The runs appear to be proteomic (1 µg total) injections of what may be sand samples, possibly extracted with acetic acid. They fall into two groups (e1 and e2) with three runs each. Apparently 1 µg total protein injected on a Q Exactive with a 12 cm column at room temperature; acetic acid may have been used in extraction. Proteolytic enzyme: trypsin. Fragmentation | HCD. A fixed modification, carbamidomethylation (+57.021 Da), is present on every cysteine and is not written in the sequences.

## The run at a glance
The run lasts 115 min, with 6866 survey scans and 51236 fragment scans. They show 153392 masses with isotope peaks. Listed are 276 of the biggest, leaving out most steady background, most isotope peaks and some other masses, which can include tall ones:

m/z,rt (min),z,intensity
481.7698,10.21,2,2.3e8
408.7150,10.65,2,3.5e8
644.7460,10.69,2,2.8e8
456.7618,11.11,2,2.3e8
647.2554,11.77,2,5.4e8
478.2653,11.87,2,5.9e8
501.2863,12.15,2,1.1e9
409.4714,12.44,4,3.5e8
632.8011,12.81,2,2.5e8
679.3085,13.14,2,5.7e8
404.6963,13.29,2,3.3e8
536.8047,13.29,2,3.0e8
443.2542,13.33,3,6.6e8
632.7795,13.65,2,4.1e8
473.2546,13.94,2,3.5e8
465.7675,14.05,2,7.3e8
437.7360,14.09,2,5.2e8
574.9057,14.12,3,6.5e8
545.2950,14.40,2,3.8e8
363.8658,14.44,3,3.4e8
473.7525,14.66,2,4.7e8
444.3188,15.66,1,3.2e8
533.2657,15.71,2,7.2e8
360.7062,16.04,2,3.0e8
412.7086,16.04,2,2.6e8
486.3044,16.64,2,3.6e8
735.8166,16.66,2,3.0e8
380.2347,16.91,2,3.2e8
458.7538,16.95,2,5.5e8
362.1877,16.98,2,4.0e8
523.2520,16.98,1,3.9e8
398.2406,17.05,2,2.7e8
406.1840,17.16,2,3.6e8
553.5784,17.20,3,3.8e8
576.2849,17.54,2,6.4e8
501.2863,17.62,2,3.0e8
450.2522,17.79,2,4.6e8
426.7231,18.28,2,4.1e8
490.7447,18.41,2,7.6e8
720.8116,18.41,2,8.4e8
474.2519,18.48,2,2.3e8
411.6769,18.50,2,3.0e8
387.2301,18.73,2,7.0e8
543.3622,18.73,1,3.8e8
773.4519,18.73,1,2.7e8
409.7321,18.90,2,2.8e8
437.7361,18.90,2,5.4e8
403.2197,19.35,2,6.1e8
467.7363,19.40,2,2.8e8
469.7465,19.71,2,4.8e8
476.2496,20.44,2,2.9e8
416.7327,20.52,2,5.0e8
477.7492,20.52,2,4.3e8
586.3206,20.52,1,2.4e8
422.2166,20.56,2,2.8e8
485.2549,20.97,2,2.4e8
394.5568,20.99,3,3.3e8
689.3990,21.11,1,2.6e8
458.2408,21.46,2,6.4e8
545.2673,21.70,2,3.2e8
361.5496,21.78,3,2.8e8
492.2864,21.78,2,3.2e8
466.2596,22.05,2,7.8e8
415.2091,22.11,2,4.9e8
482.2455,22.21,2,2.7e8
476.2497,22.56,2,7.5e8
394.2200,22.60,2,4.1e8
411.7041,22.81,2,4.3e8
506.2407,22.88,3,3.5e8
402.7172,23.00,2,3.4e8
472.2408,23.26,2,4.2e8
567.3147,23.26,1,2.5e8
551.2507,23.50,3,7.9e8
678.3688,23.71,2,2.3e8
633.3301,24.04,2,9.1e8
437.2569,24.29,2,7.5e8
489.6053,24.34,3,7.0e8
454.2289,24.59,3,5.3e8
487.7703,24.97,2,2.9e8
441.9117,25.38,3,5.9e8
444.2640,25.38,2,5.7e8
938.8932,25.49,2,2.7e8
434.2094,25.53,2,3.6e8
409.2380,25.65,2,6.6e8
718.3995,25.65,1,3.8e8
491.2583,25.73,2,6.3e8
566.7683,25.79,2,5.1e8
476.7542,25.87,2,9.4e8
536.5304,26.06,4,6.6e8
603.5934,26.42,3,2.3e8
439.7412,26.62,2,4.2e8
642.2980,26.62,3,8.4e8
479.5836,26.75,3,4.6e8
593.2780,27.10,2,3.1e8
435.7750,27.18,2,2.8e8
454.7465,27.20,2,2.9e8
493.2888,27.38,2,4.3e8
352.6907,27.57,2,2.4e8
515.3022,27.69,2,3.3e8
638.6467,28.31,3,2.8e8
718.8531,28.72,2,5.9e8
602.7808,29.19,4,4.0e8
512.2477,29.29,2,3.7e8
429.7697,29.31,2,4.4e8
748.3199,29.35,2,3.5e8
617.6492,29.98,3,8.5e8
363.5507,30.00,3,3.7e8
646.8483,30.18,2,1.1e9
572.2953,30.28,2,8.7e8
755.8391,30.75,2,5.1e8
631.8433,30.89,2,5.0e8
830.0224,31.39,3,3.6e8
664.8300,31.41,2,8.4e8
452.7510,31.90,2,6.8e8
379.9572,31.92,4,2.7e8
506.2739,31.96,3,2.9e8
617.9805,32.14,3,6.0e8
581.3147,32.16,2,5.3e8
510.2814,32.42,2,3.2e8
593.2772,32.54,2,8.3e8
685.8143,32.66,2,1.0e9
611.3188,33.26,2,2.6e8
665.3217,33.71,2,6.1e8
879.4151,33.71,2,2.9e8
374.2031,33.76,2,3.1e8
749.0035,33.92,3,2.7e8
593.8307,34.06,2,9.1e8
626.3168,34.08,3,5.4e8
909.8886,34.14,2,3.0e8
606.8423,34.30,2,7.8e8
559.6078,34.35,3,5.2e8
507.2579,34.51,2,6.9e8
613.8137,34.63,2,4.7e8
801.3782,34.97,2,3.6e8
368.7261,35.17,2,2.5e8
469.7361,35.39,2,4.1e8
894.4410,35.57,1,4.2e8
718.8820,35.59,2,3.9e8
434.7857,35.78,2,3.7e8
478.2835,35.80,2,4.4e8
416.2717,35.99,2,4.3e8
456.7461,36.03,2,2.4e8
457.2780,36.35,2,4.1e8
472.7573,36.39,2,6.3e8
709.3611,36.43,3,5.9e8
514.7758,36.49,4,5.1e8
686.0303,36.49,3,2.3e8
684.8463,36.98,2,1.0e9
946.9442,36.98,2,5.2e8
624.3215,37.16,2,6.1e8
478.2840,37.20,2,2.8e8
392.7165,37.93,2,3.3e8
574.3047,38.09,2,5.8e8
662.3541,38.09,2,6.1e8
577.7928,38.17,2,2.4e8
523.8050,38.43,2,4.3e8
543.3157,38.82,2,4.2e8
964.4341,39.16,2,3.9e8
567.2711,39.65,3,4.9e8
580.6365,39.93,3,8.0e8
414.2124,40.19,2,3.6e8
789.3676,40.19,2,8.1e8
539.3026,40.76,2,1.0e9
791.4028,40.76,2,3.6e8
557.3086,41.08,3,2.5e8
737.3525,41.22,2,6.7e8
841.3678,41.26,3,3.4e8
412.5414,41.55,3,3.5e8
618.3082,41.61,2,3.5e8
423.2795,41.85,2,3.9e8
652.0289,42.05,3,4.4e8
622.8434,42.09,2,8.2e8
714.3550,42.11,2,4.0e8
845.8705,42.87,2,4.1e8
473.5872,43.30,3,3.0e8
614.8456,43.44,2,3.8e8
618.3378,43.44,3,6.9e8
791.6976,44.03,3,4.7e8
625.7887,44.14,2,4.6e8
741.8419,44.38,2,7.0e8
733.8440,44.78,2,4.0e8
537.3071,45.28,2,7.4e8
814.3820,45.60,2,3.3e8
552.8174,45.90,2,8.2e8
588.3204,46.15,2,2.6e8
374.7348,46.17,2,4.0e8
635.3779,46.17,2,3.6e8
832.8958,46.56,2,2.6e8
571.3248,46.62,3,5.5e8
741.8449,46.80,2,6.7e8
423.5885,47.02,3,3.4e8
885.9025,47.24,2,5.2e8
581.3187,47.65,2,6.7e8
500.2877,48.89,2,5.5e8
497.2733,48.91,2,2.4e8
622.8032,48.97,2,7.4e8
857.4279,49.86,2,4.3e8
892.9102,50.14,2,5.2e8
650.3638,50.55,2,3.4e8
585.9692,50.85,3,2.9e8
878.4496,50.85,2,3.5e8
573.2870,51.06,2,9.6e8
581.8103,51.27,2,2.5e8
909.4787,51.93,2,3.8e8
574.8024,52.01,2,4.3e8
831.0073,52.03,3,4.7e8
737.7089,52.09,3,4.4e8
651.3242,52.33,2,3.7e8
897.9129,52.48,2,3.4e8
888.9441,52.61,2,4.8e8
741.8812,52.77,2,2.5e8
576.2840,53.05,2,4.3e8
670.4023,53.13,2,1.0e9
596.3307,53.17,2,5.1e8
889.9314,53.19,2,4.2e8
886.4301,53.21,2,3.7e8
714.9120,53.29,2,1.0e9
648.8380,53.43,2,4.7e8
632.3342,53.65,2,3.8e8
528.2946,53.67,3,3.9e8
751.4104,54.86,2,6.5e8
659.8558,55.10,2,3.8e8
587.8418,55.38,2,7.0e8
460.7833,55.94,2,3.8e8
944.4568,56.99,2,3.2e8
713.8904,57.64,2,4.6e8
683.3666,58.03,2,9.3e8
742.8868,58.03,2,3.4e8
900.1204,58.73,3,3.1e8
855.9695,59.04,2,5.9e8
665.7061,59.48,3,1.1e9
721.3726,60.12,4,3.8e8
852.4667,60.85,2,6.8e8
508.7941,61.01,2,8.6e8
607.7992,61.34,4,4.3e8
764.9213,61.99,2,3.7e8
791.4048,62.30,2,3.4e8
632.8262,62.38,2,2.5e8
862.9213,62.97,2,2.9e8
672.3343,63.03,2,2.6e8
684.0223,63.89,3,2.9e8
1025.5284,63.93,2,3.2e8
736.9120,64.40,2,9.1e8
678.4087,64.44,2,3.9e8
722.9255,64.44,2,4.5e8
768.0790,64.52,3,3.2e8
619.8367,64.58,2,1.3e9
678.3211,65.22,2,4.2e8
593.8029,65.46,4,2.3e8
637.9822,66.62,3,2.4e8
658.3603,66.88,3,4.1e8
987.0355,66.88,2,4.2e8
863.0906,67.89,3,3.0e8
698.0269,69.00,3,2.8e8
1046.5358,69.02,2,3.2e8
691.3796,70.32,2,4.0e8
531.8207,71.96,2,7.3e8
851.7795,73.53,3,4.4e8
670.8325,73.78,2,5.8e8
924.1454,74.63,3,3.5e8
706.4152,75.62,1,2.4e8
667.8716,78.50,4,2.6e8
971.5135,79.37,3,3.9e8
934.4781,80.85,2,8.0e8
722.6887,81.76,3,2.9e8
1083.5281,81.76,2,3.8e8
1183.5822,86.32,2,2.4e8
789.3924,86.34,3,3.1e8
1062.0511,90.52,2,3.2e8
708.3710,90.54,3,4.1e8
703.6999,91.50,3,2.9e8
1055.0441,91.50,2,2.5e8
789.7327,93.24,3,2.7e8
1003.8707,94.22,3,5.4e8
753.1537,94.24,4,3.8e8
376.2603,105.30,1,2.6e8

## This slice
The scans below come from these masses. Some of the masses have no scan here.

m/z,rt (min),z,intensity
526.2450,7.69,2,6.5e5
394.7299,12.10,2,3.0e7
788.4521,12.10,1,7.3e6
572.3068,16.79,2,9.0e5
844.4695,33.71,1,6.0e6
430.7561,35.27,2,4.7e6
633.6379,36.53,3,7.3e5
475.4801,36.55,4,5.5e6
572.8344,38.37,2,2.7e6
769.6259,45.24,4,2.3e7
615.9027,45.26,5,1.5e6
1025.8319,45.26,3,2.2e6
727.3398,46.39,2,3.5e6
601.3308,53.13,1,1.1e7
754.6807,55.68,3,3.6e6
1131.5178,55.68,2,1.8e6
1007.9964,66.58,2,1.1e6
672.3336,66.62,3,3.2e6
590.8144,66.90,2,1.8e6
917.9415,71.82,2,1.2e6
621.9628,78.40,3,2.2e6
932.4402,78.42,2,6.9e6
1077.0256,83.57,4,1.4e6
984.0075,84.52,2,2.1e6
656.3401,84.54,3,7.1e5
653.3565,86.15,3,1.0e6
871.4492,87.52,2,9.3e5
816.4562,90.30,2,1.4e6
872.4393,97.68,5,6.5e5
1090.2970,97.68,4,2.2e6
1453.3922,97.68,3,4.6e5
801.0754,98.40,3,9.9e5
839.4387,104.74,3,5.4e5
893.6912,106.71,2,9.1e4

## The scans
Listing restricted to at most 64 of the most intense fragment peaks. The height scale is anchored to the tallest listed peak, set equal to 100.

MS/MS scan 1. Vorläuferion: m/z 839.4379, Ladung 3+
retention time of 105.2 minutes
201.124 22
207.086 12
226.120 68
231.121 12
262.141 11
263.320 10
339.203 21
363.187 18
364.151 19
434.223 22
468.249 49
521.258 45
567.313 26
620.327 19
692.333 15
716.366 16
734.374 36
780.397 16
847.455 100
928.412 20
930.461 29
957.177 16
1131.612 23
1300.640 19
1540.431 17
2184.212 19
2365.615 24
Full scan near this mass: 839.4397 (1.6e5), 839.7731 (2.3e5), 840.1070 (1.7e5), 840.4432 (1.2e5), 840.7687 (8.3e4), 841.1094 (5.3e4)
Peptide call: GVPQIEVTFDIDANGILNVSATDK (0.90)
Peaks accounted for:
y2 262.141
y3 363.187
y4 434.223
y5 521.258
y6 620.327
y7 734.374
y8 847.455
y11 1131.612
y7-H2O 716.366
y13-NH3 1300.640
internal-VT 201.124
internal-PQ 226.120
internal-PQI 339.203
internal-TFD 364.151
internal-PQIE 468.249
internal-PQIEV 567.313

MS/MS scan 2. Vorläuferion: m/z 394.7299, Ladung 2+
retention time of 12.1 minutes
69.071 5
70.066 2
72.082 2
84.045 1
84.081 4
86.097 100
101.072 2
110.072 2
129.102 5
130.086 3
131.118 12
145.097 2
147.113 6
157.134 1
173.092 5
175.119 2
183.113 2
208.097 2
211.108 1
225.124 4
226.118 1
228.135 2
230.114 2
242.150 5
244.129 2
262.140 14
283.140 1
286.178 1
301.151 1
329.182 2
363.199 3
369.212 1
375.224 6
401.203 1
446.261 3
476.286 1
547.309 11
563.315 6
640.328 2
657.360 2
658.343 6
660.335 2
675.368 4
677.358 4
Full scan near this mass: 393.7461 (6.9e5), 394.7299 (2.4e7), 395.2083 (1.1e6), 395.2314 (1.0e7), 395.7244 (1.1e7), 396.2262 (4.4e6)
Peptide call: IQTAIDK (0.99)
Peaks accounted for:
y1 147.113
y2 262.140
y3 375.224
y4 446.261
y5 547.309
y6 675.368
b2 242.150
y1-H2O 129.102
y1-NH3 130.086
y2-H2O 244.129
y6-H2O 657.360
y6-NH3 658.343
y6-H2O^2 329.182
b2-NH3 225.124
internal-TA-CO 145.097
internal-TA 173.092
internal-QT 230.114
internal-QTA-H2O 283.140
internal-TAI 286.178
internal-QTA 301.151
internal-TAID 401.203
imm. Q-NH3 84.045
imm. K-NH3 84.081
imm. L/I 86.097
imm. Q 101.072
Likely co-fragmented peptide: LNSLTSR, charge 2, m/z 395.73; its peaks: y1 175.119, b2 228.135, y3 363.199, y4 476.286, y5 563.315, y6 677.358

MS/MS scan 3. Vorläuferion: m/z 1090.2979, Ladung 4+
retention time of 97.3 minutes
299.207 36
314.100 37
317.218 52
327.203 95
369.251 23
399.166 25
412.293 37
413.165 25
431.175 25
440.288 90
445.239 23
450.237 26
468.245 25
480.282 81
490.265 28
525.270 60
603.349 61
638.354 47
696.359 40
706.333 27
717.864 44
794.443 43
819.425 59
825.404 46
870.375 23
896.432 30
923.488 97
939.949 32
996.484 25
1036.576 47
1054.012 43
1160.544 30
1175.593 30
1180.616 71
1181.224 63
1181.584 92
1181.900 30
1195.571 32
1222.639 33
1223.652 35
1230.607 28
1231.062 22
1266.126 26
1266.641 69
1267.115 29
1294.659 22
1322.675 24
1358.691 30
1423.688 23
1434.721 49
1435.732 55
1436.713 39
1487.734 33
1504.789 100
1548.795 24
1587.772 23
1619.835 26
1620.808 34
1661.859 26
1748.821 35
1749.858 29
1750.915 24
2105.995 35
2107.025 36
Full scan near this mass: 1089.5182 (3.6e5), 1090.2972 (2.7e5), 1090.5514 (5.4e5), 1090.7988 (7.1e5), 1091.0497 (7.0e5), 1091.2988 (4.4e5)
Peptide call: AAALLYSEPPTATVEEAIADFQAAHEINPDWIENTVYLGK (0.90)
Peaks accounted for:
y3 317.218
y4 480.282
y7 794.443
y8 923.488
y9 1036.576
y10 1222.639
y12 1434.721
y12^2 717.864
y13 1548.795
y14 1661.859
y21^2 1230.607
y22^2 1266.126
y23^2 1322.675
b4 327.203
b5 440.288
b6 603.349
b8 819.425
y3-H2O 299.207
a5 412.293
internal-AALL 369.251
internal-PDW 399.166
internal-PPTAT 468.245
y10 13C 1223.652
y12 13C 1435.732

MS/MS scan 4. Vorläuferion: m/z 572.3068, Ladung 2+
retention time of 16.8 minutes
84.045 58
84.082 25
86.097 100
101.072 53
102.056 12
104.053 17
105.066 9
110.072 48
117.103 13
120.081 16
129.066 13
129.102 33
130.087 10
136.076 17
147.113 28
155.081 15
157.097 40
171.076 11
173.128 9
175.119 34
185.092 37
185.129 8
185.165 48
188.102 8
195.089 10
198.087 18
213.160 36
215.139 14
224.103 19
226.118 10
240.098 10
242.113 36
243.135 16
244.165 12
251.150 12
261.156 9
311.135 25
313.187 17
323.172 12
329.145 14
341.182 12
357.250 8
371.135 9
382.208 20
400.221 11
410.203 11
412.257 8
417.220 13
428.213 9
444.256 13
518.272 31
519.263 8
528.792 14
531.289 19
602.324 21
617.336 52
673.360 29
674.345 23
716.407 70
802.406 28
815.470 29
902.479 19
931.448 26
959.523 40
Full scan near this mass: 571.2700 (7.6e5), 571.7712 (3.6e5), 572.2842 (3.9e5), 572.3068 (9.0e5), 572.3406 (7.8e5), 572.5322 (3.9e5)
Peptide call: SPGSVVVTGANR (0.90)
Peaks accounted for:
y1 175.119
y4 417.220
y5 518.272
y6 617.336
y7 716.407
y8 815.470
y10 959.523
y11^2 528.792
b2 185.092
b3 242.113
b4 329.145
b5 428.213
b3-H2O 224.103
b4-H2O 311.135
b5-H2O 410.203
a2 157.097
a5 400.221
internal-PGSV 341.182

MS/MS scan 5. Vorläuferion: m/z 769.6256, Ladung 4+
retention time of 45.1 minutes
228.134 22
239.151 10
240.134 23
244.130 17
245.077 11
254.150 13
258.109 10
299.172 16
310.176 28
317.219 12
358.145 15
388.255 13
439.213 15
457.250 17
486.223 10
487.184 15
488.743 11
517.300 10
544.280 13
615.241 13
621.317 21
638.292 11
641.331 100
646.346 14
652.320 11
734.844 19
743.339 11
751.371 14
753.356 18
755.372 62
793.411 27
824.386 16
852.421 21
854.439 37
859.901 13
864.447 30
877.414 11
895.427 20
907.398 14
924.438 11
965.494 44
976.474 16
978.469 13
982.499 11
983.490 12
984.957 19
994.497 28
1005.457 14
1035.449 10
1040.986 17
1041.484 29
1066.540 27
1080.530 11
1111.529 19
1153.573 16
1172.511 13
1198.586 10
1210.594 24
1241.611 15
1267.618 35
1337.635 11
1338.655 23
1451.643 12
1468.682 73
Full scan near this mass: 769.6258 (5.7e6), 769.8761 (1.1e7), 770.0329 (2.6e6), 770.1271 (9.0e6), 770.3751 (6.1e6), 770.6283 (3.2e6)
Peptide call: AATLDAHSQVLDEQKPMEEQVNPSFYK (0.99)
Peaks accounted for:
y2 310.176
y3 457.250
y4 544.280
y5 641.331
y6 755.372
y7 854.439
y8 982.499
y12 1468.682
y12^2 734.844
y16^2 984.957
y20^2 1198.586
y25^3 978.469
b3 244.130
b9 895.427
b10 994.497
y12-NH3 1451.643
b9-H2O 877.414
b9-H2O^2 439.213
b10-H2O 976.474
b10-H2O^2 488.743
internal-QV 228.134
internal-DE 245.077
internal-EQ 258.109
internal-PME 358.145
internal-LDEQ 486.223
internal-PMEE 487.184
internal-PMEEQ 615.241

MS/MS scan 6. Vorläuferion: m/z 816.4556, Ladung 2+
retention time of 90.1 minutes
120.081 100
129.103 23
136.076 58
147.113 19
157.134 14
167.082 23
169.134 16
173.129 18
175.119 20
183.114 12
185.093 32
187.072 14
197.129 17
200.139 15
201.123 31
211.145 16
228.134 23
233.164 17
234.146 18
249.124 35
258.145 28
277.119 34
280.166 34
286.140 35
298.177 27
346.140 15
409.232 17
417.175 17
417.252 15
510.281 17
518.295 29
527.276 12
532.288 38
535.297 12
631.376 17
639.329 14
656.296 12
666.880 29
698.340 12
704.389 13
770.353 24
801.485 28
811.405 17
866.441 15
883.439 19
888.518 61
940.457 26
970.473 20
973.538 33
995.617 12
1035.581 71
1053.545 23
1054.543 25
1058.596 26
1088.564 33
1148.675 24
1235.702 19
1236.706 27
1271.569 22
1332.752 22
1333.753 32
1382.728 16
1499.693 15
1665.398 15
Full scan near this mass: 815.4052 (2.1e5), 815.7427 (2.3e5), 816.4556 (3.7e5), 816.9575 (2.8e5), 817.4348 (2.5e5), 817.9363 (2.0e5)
Peptide call: ADIPSLFSGLLNGLSK (0.99)
Peaks accounted for:
y1 147.113
y2 234.146
y5 518.295
y6 631.376
y8 801.485
y9 888.518
y10 1035.581
y11 1148.675
y12 1235.702
y13 1332.752
y13^2 666.880
b2 187.072
y1-H2O 129.103
internal-SGL 258.145
internal-IPS-H2O 280.166
internal-IPS 298.177
imm. F 120.081
y12 13C 1236.706
y13 13C 1333.753

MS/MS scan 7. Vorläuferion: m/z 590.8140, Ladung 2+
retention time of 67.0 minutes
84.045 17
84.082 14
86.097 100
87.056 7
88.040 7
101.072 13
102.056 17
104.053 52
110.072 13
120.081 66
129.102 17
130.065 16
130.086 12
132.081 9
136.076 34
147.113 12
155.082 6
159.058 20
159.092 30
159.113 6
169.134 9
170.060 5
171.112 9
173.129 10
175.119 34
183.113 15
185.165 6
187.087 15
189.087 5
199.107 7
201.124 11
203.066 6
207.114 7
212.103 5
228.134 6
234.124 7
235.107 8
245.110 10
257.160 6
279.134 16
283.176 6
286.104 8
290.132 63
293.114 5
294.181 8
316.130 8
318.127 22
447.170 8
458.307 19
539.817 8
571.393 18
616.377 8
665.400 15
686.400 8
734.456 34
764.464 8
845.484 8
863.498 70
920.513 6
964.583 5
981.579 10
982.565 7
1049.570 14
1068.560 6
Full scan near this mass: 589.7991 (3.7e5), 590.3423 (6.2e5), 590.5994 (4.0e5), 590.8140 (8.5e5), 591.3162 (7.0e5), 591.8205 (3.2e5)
Peptide call: MWEYLALVR (0.99)
Peaks accounted for:
y1 175.119
y4 458.307
y5 571.393
y6 734.456
y7 863.498
y8 1049.570
b2 318.127
b3 447.170
y2-NH3 257.160
y7-H2O 845.484
a2 290.132
internal-EY 293.114
internal-WE 316.130
imm. E-H2O 84.045
imm. L/I 86.097
imm. E 102.056
imm. M 104.053
imm. Y 136.076
imm. W 159.092

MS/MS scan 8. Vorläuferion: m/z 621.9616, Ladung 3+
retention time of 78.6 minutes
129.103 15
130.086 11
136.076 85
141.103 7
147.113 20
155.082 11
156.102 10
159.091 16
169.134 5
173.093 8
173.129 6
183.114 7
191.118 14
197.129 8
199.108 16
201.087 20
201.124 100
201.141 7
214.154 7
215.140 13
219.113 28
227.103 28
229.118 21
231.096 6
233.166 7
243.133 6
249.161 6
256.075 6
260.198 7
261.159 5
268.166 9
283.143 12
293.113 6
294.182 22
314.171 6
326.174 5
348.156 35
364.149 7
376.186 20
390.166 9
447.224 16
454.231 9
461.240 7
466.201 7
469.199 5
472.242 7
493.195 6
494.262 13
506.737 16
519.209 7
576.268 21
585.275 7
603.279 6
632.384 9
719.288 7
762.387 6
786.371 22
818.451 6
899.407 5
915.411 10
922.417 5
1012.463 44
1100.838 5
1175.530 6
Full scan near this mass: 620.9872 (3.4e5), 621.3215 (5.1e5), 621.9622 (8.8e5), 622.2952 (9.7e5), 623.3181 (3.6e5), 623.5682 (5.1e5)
Peptide call: DIFAEIYPEYEAEFK (0.99)
Peaks accounted for:
y1 147.113
y2 294.182
y4 494.262
y6 786.371
y7 915.411
y8 1012.463
y8^2 506.737
y9 1175.530
b2 229.118
b3 376.186
b4 447.224
b5 576.268
y1-H2O 129.103
y1-NH3 130.086
a2 201.124
internal-AE-CO 173.093
internal-FA-CO 191.118
internal-PE-CO 199.108
internal-AE 201.087
internal-EI-CO 215.140
internal-FA 219.113
internal-PE 227.103
internal-IF-CO 233.166
internal-EI 243.133
internal-IF 261.159
internal-EY 293.113
internal-AEI 314.171
internal-FAE 348.156
internal-YEA 364.149
internal-YPE 390.166
internal-IFAE 461.240
internal-EYEA 493.195
internal-PEYE 519.209
internal-PEYEAE 719.288
imm. Y 136.076

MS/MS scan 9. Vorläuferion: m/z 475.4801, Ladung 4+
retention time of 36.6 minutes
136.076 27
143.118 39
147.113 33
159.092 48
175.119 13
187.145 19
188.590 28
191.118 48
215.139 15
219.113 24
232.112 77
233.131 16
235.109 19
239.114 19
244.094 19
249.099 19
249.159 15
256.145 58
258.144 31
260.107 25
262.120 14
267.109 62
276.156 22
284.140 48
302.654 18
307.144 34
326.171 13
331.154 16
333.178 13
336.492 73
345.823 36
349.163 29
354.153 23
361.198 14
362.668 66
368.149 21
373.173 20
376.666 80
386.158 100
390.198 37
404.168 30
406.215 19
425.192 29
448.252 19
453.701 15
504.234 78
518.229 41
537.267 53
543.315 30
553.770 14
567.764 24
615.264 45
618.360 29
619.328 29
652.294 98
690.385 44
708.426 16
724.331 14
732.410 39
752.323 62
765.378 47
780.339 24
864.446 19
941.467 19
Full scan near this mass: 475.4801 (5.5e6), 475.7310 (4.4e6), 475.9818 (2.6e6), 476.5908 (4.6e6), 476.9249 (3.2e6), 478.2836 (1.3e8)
Peptide call: HEHPNHPWVIDFNEK (0.99)
Peaks accounted for:
y1 147.113
y2 276.156
y3 390.198
y4 537.267
y5 652.294
y6 765.378
y7 864.446
b2 267.109
b3 404.168
b5 615.264
b6 752.323
b6^2 376.666
b7^2 425.192
b8^2 518.229
b8^3 345.823
b9^2 567.764
y2-H2O 258.144
y3-NH3 373.173
b2-H2O 249.099
b3-H2O 386.158
b6-NH3^2 368.149
a2 239.114
a6 724.331
internal-NE 244.094
internal-PW-CO 256.145
internal-FN 262.120
internal-PW 284.140
internal-HPN 349.163
imm. W 159.092

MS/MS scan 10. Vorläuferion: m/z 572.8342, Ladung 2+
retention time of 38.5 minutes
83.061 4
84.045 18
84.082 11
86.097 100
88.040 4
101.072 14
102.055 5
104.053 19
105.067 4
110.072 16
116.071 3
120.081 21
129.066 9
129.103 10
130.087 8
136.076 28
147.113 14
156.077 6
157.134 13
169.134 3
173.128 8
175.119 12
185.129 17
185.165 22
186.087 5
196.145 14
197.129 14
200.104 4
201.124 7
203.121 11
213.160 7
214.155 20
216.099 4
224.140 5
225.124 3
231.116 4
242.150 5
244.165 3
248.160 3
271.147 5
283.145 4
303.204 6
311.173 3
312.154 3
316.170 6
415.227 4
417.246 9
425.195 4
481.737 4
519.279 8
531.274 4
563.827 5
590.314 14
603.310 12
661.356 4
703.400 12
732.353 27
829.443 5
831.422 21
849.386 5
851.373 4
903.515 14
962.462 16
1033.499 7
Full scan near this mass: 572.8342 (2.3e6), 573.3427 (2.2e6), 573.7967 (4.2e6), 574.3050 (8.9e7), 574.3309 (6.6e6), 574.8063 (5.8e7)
Peptide call: QISLLASEGVK (0.99)
Peaks accounted for:
y1 147.113
y3 303.204
y5 519.279
y6 590.314
y7 703.400
y9 903.515
b2 242.150
y1-H2O 129.103
y1-NH3 130.087
b2-H2O 224.140
b2-NH3 225.124
b3-H2O 311.173
b3-NH3 312.154
a1 101.072
a2 214.155
precursor-H2O^2 563.827
imm. E-H2O 84.045
imm. K-NH3 84.082
imm. L/I 86.097
imm. E 102.055

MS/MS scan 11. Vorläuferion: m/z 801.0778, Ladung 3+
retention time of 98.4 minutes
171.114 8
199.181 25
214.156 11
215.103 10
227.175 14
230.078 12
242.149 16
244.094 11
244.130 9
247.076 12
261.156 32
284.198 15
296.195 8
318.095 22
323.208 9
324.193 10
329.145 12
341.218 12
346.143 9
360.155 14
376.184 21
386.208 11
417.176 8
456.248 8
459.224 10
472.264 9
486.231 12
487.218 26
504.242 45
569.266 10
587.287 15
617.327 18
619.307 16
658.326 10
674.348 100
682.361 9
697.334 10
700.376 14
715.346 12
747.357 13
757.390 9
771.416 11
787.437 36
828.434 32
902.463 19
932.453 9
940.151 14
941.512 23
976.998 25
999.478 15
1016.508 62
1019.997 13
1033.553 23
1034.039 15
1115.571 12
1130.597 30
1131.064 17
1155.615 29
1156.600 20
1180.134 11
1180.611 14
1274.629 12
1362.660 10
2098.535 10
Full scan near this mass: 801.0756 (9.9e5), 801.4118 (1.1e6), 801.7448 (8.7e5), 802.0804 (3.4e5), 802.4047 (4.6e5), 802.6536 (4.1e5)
Peptide call: LLGMGDIAGLVDMVNDIGIQDNK (0.98)
Peaks accounted for:
y2 261.156
y3 376.184
y4 504.242
y5 617.327
y6 674.348
y7 787.437
y8 902.463
y9 1016.508
y10 1115.571
b2 227.175
b3 284.198
b5 472.264
b6 587.287
b7 700.376
b8 771.416
b9 828.434
b10 941.512
b12 1155.615
y2-NH3 244.130
y4-H2O 486.231
y4-NH3 487.218
y9-NH3 999.478
b7-H2O 682.361
a2 199.181
internal-LG 171.114
internal-IQ-CO 214.156
internal-VD 215.103
internal-ND 230.078
internal-IQ 242.149
internal-QD 244.094
internal-DM 247.076
internal-VND 329.145
internal-AGLV 341.218
internal-VDM 346.143

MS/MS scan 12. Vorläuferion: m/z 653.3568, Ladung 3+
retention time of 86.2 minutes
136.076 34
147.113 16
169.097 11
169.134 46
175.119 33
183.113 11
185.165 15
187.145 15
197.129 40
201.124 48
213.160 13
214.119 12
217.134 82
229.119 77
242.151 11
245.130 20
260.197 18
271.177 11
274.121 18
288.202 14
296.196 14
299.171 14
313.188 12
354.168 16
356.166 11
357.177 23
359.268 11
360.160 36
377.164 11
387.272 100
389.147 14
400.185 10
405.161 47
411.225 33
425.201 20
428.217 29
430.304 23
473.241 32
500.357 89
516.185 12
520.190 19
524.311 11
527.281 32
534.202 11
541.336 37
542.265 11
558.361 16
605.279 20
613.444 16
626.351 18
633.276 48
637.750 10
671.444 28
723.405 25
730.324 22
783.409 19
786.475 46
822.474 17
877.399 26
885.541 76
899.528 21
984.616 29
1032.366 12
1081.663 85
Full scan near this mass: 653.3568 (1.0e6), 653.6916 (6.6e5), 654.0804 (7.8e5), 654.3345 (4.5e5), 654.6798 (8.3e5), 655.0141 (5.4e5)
Peptide call: VEMLCPFPVVDLQAVLK (0.99)
Peaks accounted for:
y1 147.113
y2 260.197
y3 359.268
y4 430.304
y5 558.361
y6 671.444
y7 786.475
y8 885.541
y9 984.616
y10 1081.663
y10^2 541.336
b2 229.119
b3 360.160
b4 473.241
b5 633.276
b6 730.324
b7 877.399
a2 201.124
a5 605.279
internal-PVV 296.196
internal-QAV 299.171
internal-LQA 313.188
internal-DLQ 357.177
internal-MLC 405.161
internal-PVVD 411.225
internal-DLQA 428.217
internal-PVVDL 524.311

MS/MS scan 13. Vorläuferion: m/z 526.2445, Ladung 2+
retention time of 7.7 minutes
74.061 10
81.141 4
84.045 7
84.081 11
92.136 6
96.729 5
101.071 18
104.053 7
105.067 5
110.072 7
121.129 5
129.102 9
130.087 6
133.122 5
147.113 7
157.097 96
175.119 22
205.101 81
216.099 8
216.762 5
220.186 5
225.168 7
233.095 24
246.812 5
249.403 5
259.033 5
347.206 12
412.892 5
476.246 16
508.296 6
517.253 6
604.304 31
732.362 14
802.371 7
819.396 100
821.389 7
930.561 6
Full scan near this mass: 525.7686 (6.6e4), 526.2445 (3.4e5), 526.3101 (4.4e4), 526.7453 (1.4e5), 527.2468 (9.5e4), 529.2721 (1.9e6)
Peptide call: TMSQQEATR (0.99)
Peaks accounted for:
y1 175.119
y3 347.206
y4 476.246
y5 604.304
y6 732.362
y7 819.396
b2 233.095
y7-NH3 802.371
a1 74.061
a2 205.101
internal-SQ 216.099
imm. E-H2O 84.045
imm. Q 101.071
imm. M 104.053

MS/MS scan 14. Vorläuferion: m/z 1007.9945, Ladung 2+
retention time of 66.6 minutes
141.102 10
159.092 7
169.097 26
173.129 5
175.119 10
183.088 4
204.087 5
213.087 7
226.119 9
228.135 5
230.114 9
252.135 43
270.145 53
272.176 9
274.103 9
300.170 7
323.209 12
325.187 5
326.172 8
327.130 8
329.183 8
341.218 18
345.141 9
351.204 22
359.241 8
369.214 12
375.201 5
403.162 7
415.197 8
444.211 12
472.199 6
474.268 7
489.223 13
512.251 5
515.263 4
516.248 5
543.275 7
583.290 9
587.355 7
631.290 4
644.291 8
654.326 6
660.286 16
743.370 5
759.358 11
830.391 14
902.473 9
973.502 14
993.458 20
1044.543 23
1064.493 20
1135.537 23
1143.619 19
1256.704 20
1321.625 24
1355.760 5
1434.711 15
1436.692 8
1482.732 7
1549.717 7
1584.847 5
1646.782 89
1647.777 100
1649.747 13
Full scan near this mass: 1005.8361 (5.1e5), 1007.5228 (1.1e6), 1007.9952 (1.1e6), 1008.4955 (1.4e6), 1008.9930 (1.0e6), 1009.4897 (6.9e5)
Peptide call: PATVPDLWAAYAVGNPGCR (0.99)
Peaks accounted for:
y1 175.119
y4 489.223
y6 660.286
y7 759.358
y8 830.391
y9 993.458
y10 1064.493
y11 1135.537
y12 1321.625
y13 1434.711
y14 1549.717
y15 1646.782
b2 169.097
b3 270.145
b4 369.214
y4-NH3 472.199
b3-H2O 252.135
b4-H2O 351.204
a2 141.102
a4 341.218
internal-PD 213.087
internal-AVG 228.135
internal-LW-CO 272.176
internal-LW 300.170
internal-PDL 326.172
internal-DLW 415.197
internal-PDLW 512.251
internal-PDLWA 583.290
internal-PDLWAA 654.326
imm. W 159.092
y15 13C 1647.777

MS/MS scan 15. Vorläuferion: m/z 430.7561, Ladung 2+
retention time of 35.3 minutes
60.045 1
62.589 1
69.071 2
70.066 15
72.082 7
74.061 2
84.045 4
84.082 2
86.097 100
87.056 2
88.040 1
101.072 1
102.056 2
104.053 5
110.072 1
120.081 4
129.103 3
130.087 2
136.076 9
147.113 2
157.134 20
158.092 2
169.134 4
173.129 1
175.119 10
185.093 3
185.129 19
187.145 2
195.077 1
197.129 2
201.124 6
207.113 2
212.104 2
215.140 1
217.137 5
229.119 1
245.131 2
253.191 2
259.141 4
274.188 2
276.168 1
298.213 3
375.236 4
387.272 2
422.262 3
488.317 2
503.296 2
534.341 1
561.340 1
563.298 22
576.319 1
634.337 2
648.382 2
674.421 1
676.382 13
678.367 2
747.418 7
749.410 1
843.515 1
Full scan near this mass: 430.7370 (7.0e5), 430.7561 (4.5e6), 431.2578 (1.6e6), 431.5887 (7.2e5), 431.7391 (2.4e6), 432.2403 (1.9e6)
Peptide call: LAIMGVTR (0.99)
Peaks accounted for:
y1 175.119
y2 276.168
y3 375.236
y5 563.298
y6 676.382
y7 747.418
b2 185.129
b3 298.213
y1-NH3 158.092
y2-NH3 259.141
a2 157.134
internal-VT-CO 173.129
internal-VT 201.124
internal-IM-CO 217.137
internal-IM 245.131
imm. V 72.082
imm. T 74.061
imm. L/I 86.097
imm. M 104.053

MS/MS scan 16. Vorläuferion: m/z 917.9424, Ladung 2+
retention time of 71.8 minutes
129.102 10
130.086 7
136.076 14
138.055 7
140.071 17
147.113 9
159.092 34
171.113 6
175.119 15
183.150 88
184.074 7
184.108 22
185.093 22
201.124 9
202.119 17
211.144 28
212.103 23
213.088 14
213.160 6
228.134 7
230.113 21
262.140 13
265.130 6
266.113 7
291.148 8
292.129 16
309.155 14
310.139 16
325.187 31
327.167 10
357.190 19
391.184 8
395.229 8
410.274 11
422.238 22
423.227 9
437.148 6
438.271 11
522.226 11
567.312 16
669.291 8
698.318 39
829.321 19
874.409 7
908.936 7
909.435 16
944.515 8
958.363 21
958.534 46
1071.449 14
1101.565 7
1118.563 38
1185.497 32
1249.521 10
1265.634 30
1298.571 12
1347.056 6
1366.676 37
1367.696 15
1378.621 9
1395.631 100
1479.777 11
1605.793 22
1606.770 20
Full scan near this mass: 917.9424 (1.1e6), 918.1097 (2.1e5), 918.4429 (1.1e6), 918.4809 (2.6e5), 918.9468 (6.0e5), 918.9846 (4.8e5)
Peptide call: QTPIPLNIECFMEDK (0.99)
Peaks accounted for:
y1 147.113
y2 262.140
y3 391.184
y4 522.226
y5 669.291
y6 829.321
y7 958.363
y8 1071.449
y9 1185.497
y10 1298.571
y11 1395.631
y11^2 698.318
b2 230.113
b3 327.167
y1-H2O 129.102
y1-NH3 130.086
b2-H2O 212.103
b2-NH3 213.088
b3-H2O 309.155
b3-NH3 310.139
b4-H2O 422.238
b4-NH3 423.227
a2 202.119
precursor-H2O^2 908.936
precursor-NH3^2 909.435
internal-PI-CO 183.150
internal-PI 211.144
internal-LN 228.134
internal-PLN 325.187
internal-ECF 437.148
internal-IPLN 438.271
internal-PLNIE 567.312

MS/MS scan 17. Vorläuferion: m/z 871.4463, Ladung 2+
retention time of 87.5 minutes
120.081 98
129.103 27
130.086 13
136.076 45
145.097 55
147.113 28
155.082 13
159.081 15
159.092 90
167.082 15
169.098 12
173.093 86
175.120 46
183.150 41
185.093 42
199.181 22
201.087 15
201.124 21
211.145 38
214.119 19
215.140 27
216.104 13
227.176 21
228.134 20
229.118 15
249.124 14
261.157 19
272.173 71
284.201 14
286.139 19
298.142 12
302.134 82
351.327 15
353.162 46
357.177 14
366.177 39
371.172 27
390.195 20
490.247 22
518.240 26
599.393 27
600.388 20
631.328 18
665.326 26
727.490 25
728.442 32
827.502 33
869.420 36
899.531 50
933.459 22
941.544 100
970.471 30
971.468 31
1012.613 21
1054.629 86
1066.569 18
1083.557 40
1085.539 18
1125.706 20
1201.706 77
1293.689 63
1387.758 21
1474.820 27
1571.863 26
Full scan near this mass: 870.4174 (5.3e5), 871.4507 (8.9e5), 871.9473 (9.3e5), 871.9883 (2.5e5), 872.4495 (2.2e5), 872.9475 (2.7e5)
Peptide call: TAEFPILTGFFQNEK (0.99)
Peaks accounted for:
y1 147.113
y3 390.195
y5 665.326
y7 869.420
y8 970.471
y9 1083.557
y11 1293.689
b2 173.093
b3 302.134
y1-H2O 129.103
y1-NH3 130.086
b2-H2O 155.082
a2 145.097
imm. F 120.081
y8 13C 971.468

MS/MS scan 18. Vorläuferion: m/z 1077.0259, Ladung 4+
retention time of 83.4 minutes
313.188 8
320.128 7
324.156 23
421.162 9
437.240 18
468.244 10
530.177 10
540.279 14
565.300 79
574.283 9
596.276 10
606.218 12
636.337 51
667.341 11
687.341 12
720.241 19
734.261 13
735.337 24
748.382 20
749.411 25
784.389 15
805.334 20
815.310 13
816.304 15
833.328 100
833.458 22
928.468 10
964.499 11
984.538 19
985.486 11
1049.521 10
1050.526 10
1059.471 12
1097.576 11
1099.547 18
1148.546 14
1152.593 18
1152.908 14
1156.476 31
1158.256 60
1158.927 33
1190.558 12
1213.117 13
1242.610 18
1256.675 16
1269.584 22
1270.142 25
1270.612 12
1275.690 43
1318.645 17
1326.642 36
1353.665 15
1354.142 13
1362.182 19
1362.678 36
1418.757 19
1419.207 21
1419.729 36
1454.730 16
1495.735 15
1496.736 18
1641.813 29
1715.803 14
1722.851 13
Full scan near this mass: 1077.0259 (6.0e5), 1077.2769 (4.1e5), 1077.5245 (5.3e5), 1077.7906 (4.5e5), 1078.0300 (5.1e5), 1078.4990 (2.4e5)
Peptide call: LDGCCQVPPELQALANDN[+0.9840]DVQLLVHNDPTPFPTNNIFK (0.45) or LDGCCQVPPELQALAN[+0.9840]DNDVQLLVHNDPTPFPTNNIFK (0.20) or LDGCCQVPPELQALANDNDVQLLVHNDPTPFPTNNIFK selected as M+1 (0.10) or LDGCCQVPPELQALANDNDVQ[+0.9840]LLVHNDPTPFPTNNIFK (0.05) or other (0.20)
Peaks accounted for (best match):
y7 833.458
y11 1275.690
y14 1641.813
y19^2 1097.576
y22^2 1270.142
y24^2 1362.678
y25^2 1419.207
y26^2 1454.730
y28^3 1050.526
y31^3 1158.256
b6 734.261
b7 833.328
b10 1156.476
b11 1269.584
y12-NH3^2 687.341
y15-H2O 1722.851
y23-NH3^2 1318.645
y24-H2O^2 1353.665
y24-NH3^2 1354.142
b7-H2O 815.310
b7-NH3 816.304
a7 805.334
internal-LQA 313.188
internal-PPE 324.156
internal-PPEL 437.240
internal-PELQ 468.244
internal-PTNNI 540.279
internal-PPELQ 565.300
internal-PPELQA 636.337

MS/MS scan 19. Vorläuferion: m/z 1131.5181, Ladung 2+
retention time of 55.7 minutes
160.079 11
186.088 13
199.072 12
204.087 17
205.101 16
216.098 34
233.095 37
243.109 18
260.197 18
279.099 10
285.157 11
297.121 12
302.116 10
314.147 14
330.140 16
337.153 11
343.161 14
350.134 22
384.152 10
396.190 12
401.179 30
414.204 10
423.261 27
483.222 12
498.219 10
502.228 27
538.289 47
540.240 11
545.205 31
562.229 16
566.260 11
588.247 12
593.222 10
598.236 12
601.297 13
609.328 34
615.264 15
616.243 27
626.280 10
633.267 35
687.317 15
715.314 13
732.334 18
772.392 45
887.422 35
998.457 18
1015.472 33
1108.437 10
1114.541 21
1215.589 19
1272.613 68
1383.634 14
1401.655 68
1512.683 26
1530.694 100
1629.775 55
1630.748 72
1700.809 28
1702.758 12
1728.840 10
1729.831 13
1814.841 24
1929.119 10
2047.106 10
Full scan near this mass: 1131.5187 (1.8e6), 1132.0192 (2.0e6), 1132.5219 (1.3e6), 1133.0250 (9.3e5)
Peptide call: MTSQNAVEEGTVQDYADYLK (0.99)
Peaks accounted for:
y2 260.197
y3 423.261
y4 538.289
y5 609.328
y6 772.392
y7 887.422
y8 1015.472
y9 1114.541
y10 1215.589
y11 1272.613
y12 1401.655
y13 1530.694
y14 1629.775
y15 1700.809
y16 1814.841
b2 233.095
b5 562.229
b6 633.267
b7 732.334
y8-NH3 998.457
y12-H2O 1383.634
y13-H2O 1512.683
b3-H2O 302.116
b5-NH3 545.205
b6-H2O 615.264
b6-NH3 616.243
b7-NH3 715.314
a2 205.101
internal-NA 186.088
internal-SQ 216.098
internal-QN 243.109
internal-DY 279.099
internal-NAV 285.157
internal-QNA 314.147
internal-SQN 330.140
internal-VQD 343.161
internal-DYA 350.134
internal-SQNA 401.179

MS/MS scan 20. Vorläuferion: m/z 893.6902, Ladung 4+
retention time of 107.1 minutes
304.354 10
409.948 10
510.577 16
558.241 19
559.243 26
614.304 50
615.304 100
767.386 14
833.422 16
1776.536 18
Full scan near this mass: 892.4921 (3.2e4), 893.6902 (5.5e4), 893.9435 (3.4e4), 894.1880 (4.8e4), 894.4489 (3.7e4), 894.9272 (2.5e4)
Peptide call: NGQTTLNDEGSLDFSYLSLHAAKKEEMESQVK selected as M+2 (0.55) or other (0.45)
Peaks accounted for:
b6 615.304

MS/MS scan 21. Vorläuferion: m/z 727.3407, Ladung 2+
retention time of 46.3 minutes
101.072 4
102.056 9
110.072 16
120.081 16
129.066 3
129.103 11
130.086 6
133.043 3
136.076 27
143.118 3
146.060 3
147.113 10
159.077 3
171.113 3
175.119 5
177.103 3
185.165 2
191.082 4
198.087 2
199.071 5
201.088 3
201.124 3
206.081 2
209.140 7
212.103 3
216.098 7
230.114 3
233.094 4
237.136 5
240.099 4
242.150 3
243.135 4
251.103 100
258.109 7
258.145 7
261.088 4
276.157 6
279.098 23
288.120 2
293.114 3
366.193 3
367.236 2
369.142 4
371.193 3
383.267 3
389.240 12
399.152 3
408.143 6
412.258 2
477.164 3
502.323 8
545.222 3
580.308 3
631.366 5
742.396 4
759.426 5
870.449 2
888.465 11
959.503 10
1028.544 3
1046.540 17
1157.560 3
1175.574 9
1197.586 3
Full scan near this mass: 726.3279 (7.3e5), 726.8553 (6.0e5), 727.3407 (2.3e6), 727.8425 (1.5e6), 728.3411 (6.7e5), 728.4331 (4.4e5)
Peptide call: DYESAEQELLEK (0.99)
Peaks accounted for:
y1 147.113
y2 276.157
y3 389.240
y4 502.323
y5 631.366
y6 759.426
y7 888.465
y8 959.503
y9 1046.540
y10 1175.574
b2 279.098
b3 408.143
y1-H2O 129.103
y1-NH3 130.086
y2-H2O 258.145
y6-NH3 742.396
y7-H2O 870.449
y10-H2O 1157.560
b2-H2O 261.088
b4-H2O 477.164
a2 251.103
internal-SA 159.077
internal-AE 201.088
internal-EQ-CO 230.114
internal-EQ-H2O 240.099
internal-EL 243.135
internal-EQ 258.109
internal-ESA 288.120
internal-YE 293.114
internal-QEL 371.193
imm. Q 101.072
imm. E 102.056
imm. Y 136.076

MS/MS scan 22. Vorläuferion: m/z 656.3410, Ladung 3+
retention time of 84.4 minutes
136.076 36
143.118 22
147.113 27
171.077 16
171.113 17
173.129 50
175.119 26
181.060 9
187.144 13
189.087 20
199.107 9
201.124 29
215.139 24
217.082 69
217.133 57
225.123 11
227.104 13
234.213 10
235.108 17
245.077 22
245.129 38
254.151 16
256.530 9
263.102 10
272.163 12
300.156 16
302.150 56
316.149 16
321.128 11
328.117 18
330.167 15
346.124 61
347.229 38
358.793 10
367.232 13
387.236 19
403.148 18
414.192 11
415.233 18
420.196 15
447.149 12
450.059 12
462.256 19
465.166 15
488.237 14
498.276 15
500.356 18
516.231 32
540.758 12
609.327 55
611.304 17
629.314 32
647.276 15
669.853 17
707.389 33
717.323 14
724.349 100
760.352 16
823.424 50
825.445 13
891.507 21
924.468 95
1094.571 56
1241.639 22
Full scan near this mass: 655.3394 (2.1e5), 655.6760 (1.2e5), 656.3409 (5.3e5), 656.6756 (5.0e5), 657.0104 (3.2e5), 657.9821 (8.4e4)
Peptide call: TDEIGIPFGITVDFDSLK (0.99)
Peaks accounted for:
y1 147.113
y3 347.229
y4 462.256
y5 609.327
y6 724.349
y7 823.424
y8 924.468
y10 1094.571
y11 1241.639
y12^2 669.853
b2 217.082
b3 346.124
b5 516.231
b6 629.314
b3-H2O 328.117
b6-H2O 611.304
a2 189.087
a5 488.237
internal-IG-CO 143.118
internal-IG 171.113
internal-TV-CO 173.129
internal-IT-CO 187.144
internal-TV 201.124
internal-IT 215.139
internal-PF-CO 217.133
internal-DF-CO 235.108
internal-DE 245.077
internal-PF 245.129
internal-GIT-H2O 254.151
internal-DF 263.102
internal-GIT 272.163
internal-EIG 300.156
internal-PFG 302.150
internal-TVD 316.149
internal-GIPF 415.233

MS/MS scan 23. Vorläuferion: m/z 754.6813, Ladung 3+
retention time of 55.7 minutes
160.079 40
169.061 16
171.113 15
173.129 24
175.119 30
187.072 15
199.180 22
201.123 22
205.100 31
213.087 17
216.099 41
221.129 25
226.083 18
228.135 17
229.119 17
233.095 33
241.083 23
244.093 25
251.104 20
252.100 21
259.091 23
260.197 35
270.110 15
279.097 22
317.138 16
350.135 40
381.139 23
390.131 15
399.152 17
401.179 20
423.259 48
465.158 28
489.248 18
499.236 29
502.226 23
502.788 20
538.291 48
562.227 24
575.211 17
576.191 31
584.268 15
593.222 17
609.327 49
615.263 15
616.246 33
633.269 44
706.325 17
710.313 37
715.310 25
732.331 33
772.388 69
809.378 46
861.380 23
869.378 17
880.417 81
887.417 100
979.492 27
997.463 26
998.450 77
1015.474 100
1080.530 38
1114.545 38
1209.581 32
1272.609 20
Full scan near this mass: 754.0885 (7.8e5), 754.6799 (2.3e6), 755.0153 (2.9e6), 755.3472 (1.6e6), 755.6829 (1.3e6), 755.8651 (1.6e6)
Same neutral mass as scan 19, in a different charge state and at about the same time. The peaks in common include scan 19's y3, y4, y5, y6, y7, y8, y9 and y11.
Peptide call: MTSQNAVEEGTVQDYADYLK (0.99)
Peaks accounted for:
y2 260.197
y3 423.259
y4 538.291
y5 609.327
y6 772.388
y7 887.417
y8 1015.474
y9 1114.545
y11 1272.609
b2 233.095
b5 562.227
b6 633.269
b7 732.331
b8 861.380
y8-H2O 997.463
y8-NH3 998.450
y8-H2O^2 499.236
b6-H2O 615.263
b6-NH3 616.246
b7-NH3 715.310
a2 205.100
internal-EG-H2O 169.061
internal-AV 171.113
internal-TV-CO 173.129
internal-EG 187.072
internal-TV 201.123
internal-SQ 216.099
internal-VQ 228.135
internal-VE 229.119
internal-EE-H2O 241.083
internal-QD 244.093
internal-DY-CO 251.104
internal-EE 259.091
internal-DY 279.097
internal-DYA 350.135
internal-SQNA 401.179

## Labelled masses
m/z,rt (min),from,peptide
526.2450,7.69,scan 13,TMSQQEATR
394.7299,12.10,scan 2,IQTAIDK
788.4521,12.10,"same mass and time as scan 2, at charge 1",IQTAIDK
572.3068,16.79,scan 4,SPGSVVVTGANR
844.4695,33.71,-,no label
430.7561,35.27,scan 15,LAIMGVTR
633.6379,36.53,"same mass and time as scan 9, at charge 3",HEHPNHPWVIDFNEK
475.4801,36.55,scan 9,HEHPNHPWVIDFNEK
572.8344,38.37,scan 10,QISLLASEGVK
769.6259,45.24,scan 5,AATLDAHSQVLDEQKPMEEQVNPSFYK
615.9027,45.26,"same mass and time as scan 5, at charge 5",AATLDAHSQVLDEQKPMEEQVNPSFYK
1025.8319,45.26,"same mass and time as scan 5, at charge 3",AATLDAHSQVLDEQKPMEEQVNPSFYK
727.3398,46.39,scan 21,DYESAEQELLEK
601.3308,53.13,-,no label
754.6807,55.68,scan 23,MTSQNAVEEGTVQDYADYLK
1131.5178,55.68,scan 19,MTSQNAVEEGTVQDYADYLK
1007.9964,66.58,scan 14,PATVPDLWAAYAVGNPGCR
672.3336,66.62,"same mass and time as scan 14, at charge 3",PATVPDLWAAYAVGNPGCR
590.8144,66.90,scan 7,MWEYLALVR
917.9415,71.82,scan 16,QTPIPLNIECFMEDK
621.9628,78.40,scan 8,DIFAEIYPEYEAEFK
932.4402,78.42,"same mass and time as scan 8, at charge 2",DIFAEIYPEYEAEFK
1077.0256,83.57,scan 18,LDGCCQVPPELQALANDN[+0.9840]DVQLLVHNDPTPFPTNNIFK (only a guess)
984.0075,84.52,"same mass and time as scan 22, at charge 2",TDEIGIPFGITVDFDSLK
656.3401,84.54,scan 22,TDEIGIPFGITVDFDSLK
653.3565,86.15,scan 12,VEMLCPFPVVDLQAVLK
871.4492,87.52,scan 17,TAEFPILTGFFQNEK
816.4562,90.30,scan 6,ADIPSLFSGLLNGLSK
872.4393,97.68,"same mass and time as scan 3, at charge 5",AAALLYSEPPTATVEEAIADFQAAHEINPDWIENTVYLGK
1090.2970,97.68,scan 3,AAALLYSEPPTATVEEAIADFQAAHEINPDWIENTVYLGK
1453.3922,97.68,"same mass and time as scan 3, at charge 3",AAALLYSEPPTATVEEAIADFQAAHEINPDWIENTVYLGK
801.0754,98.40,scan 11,LLGMGDIAGLVDMVNDIGIQDNK
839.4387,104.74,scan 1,GVPQIEVTFDIDANGILNVSATDK
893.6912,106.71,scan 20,NGQTTLNDEGSLDFSYLSLHAAKKEEMESQVK selected as M+2 (uncertain)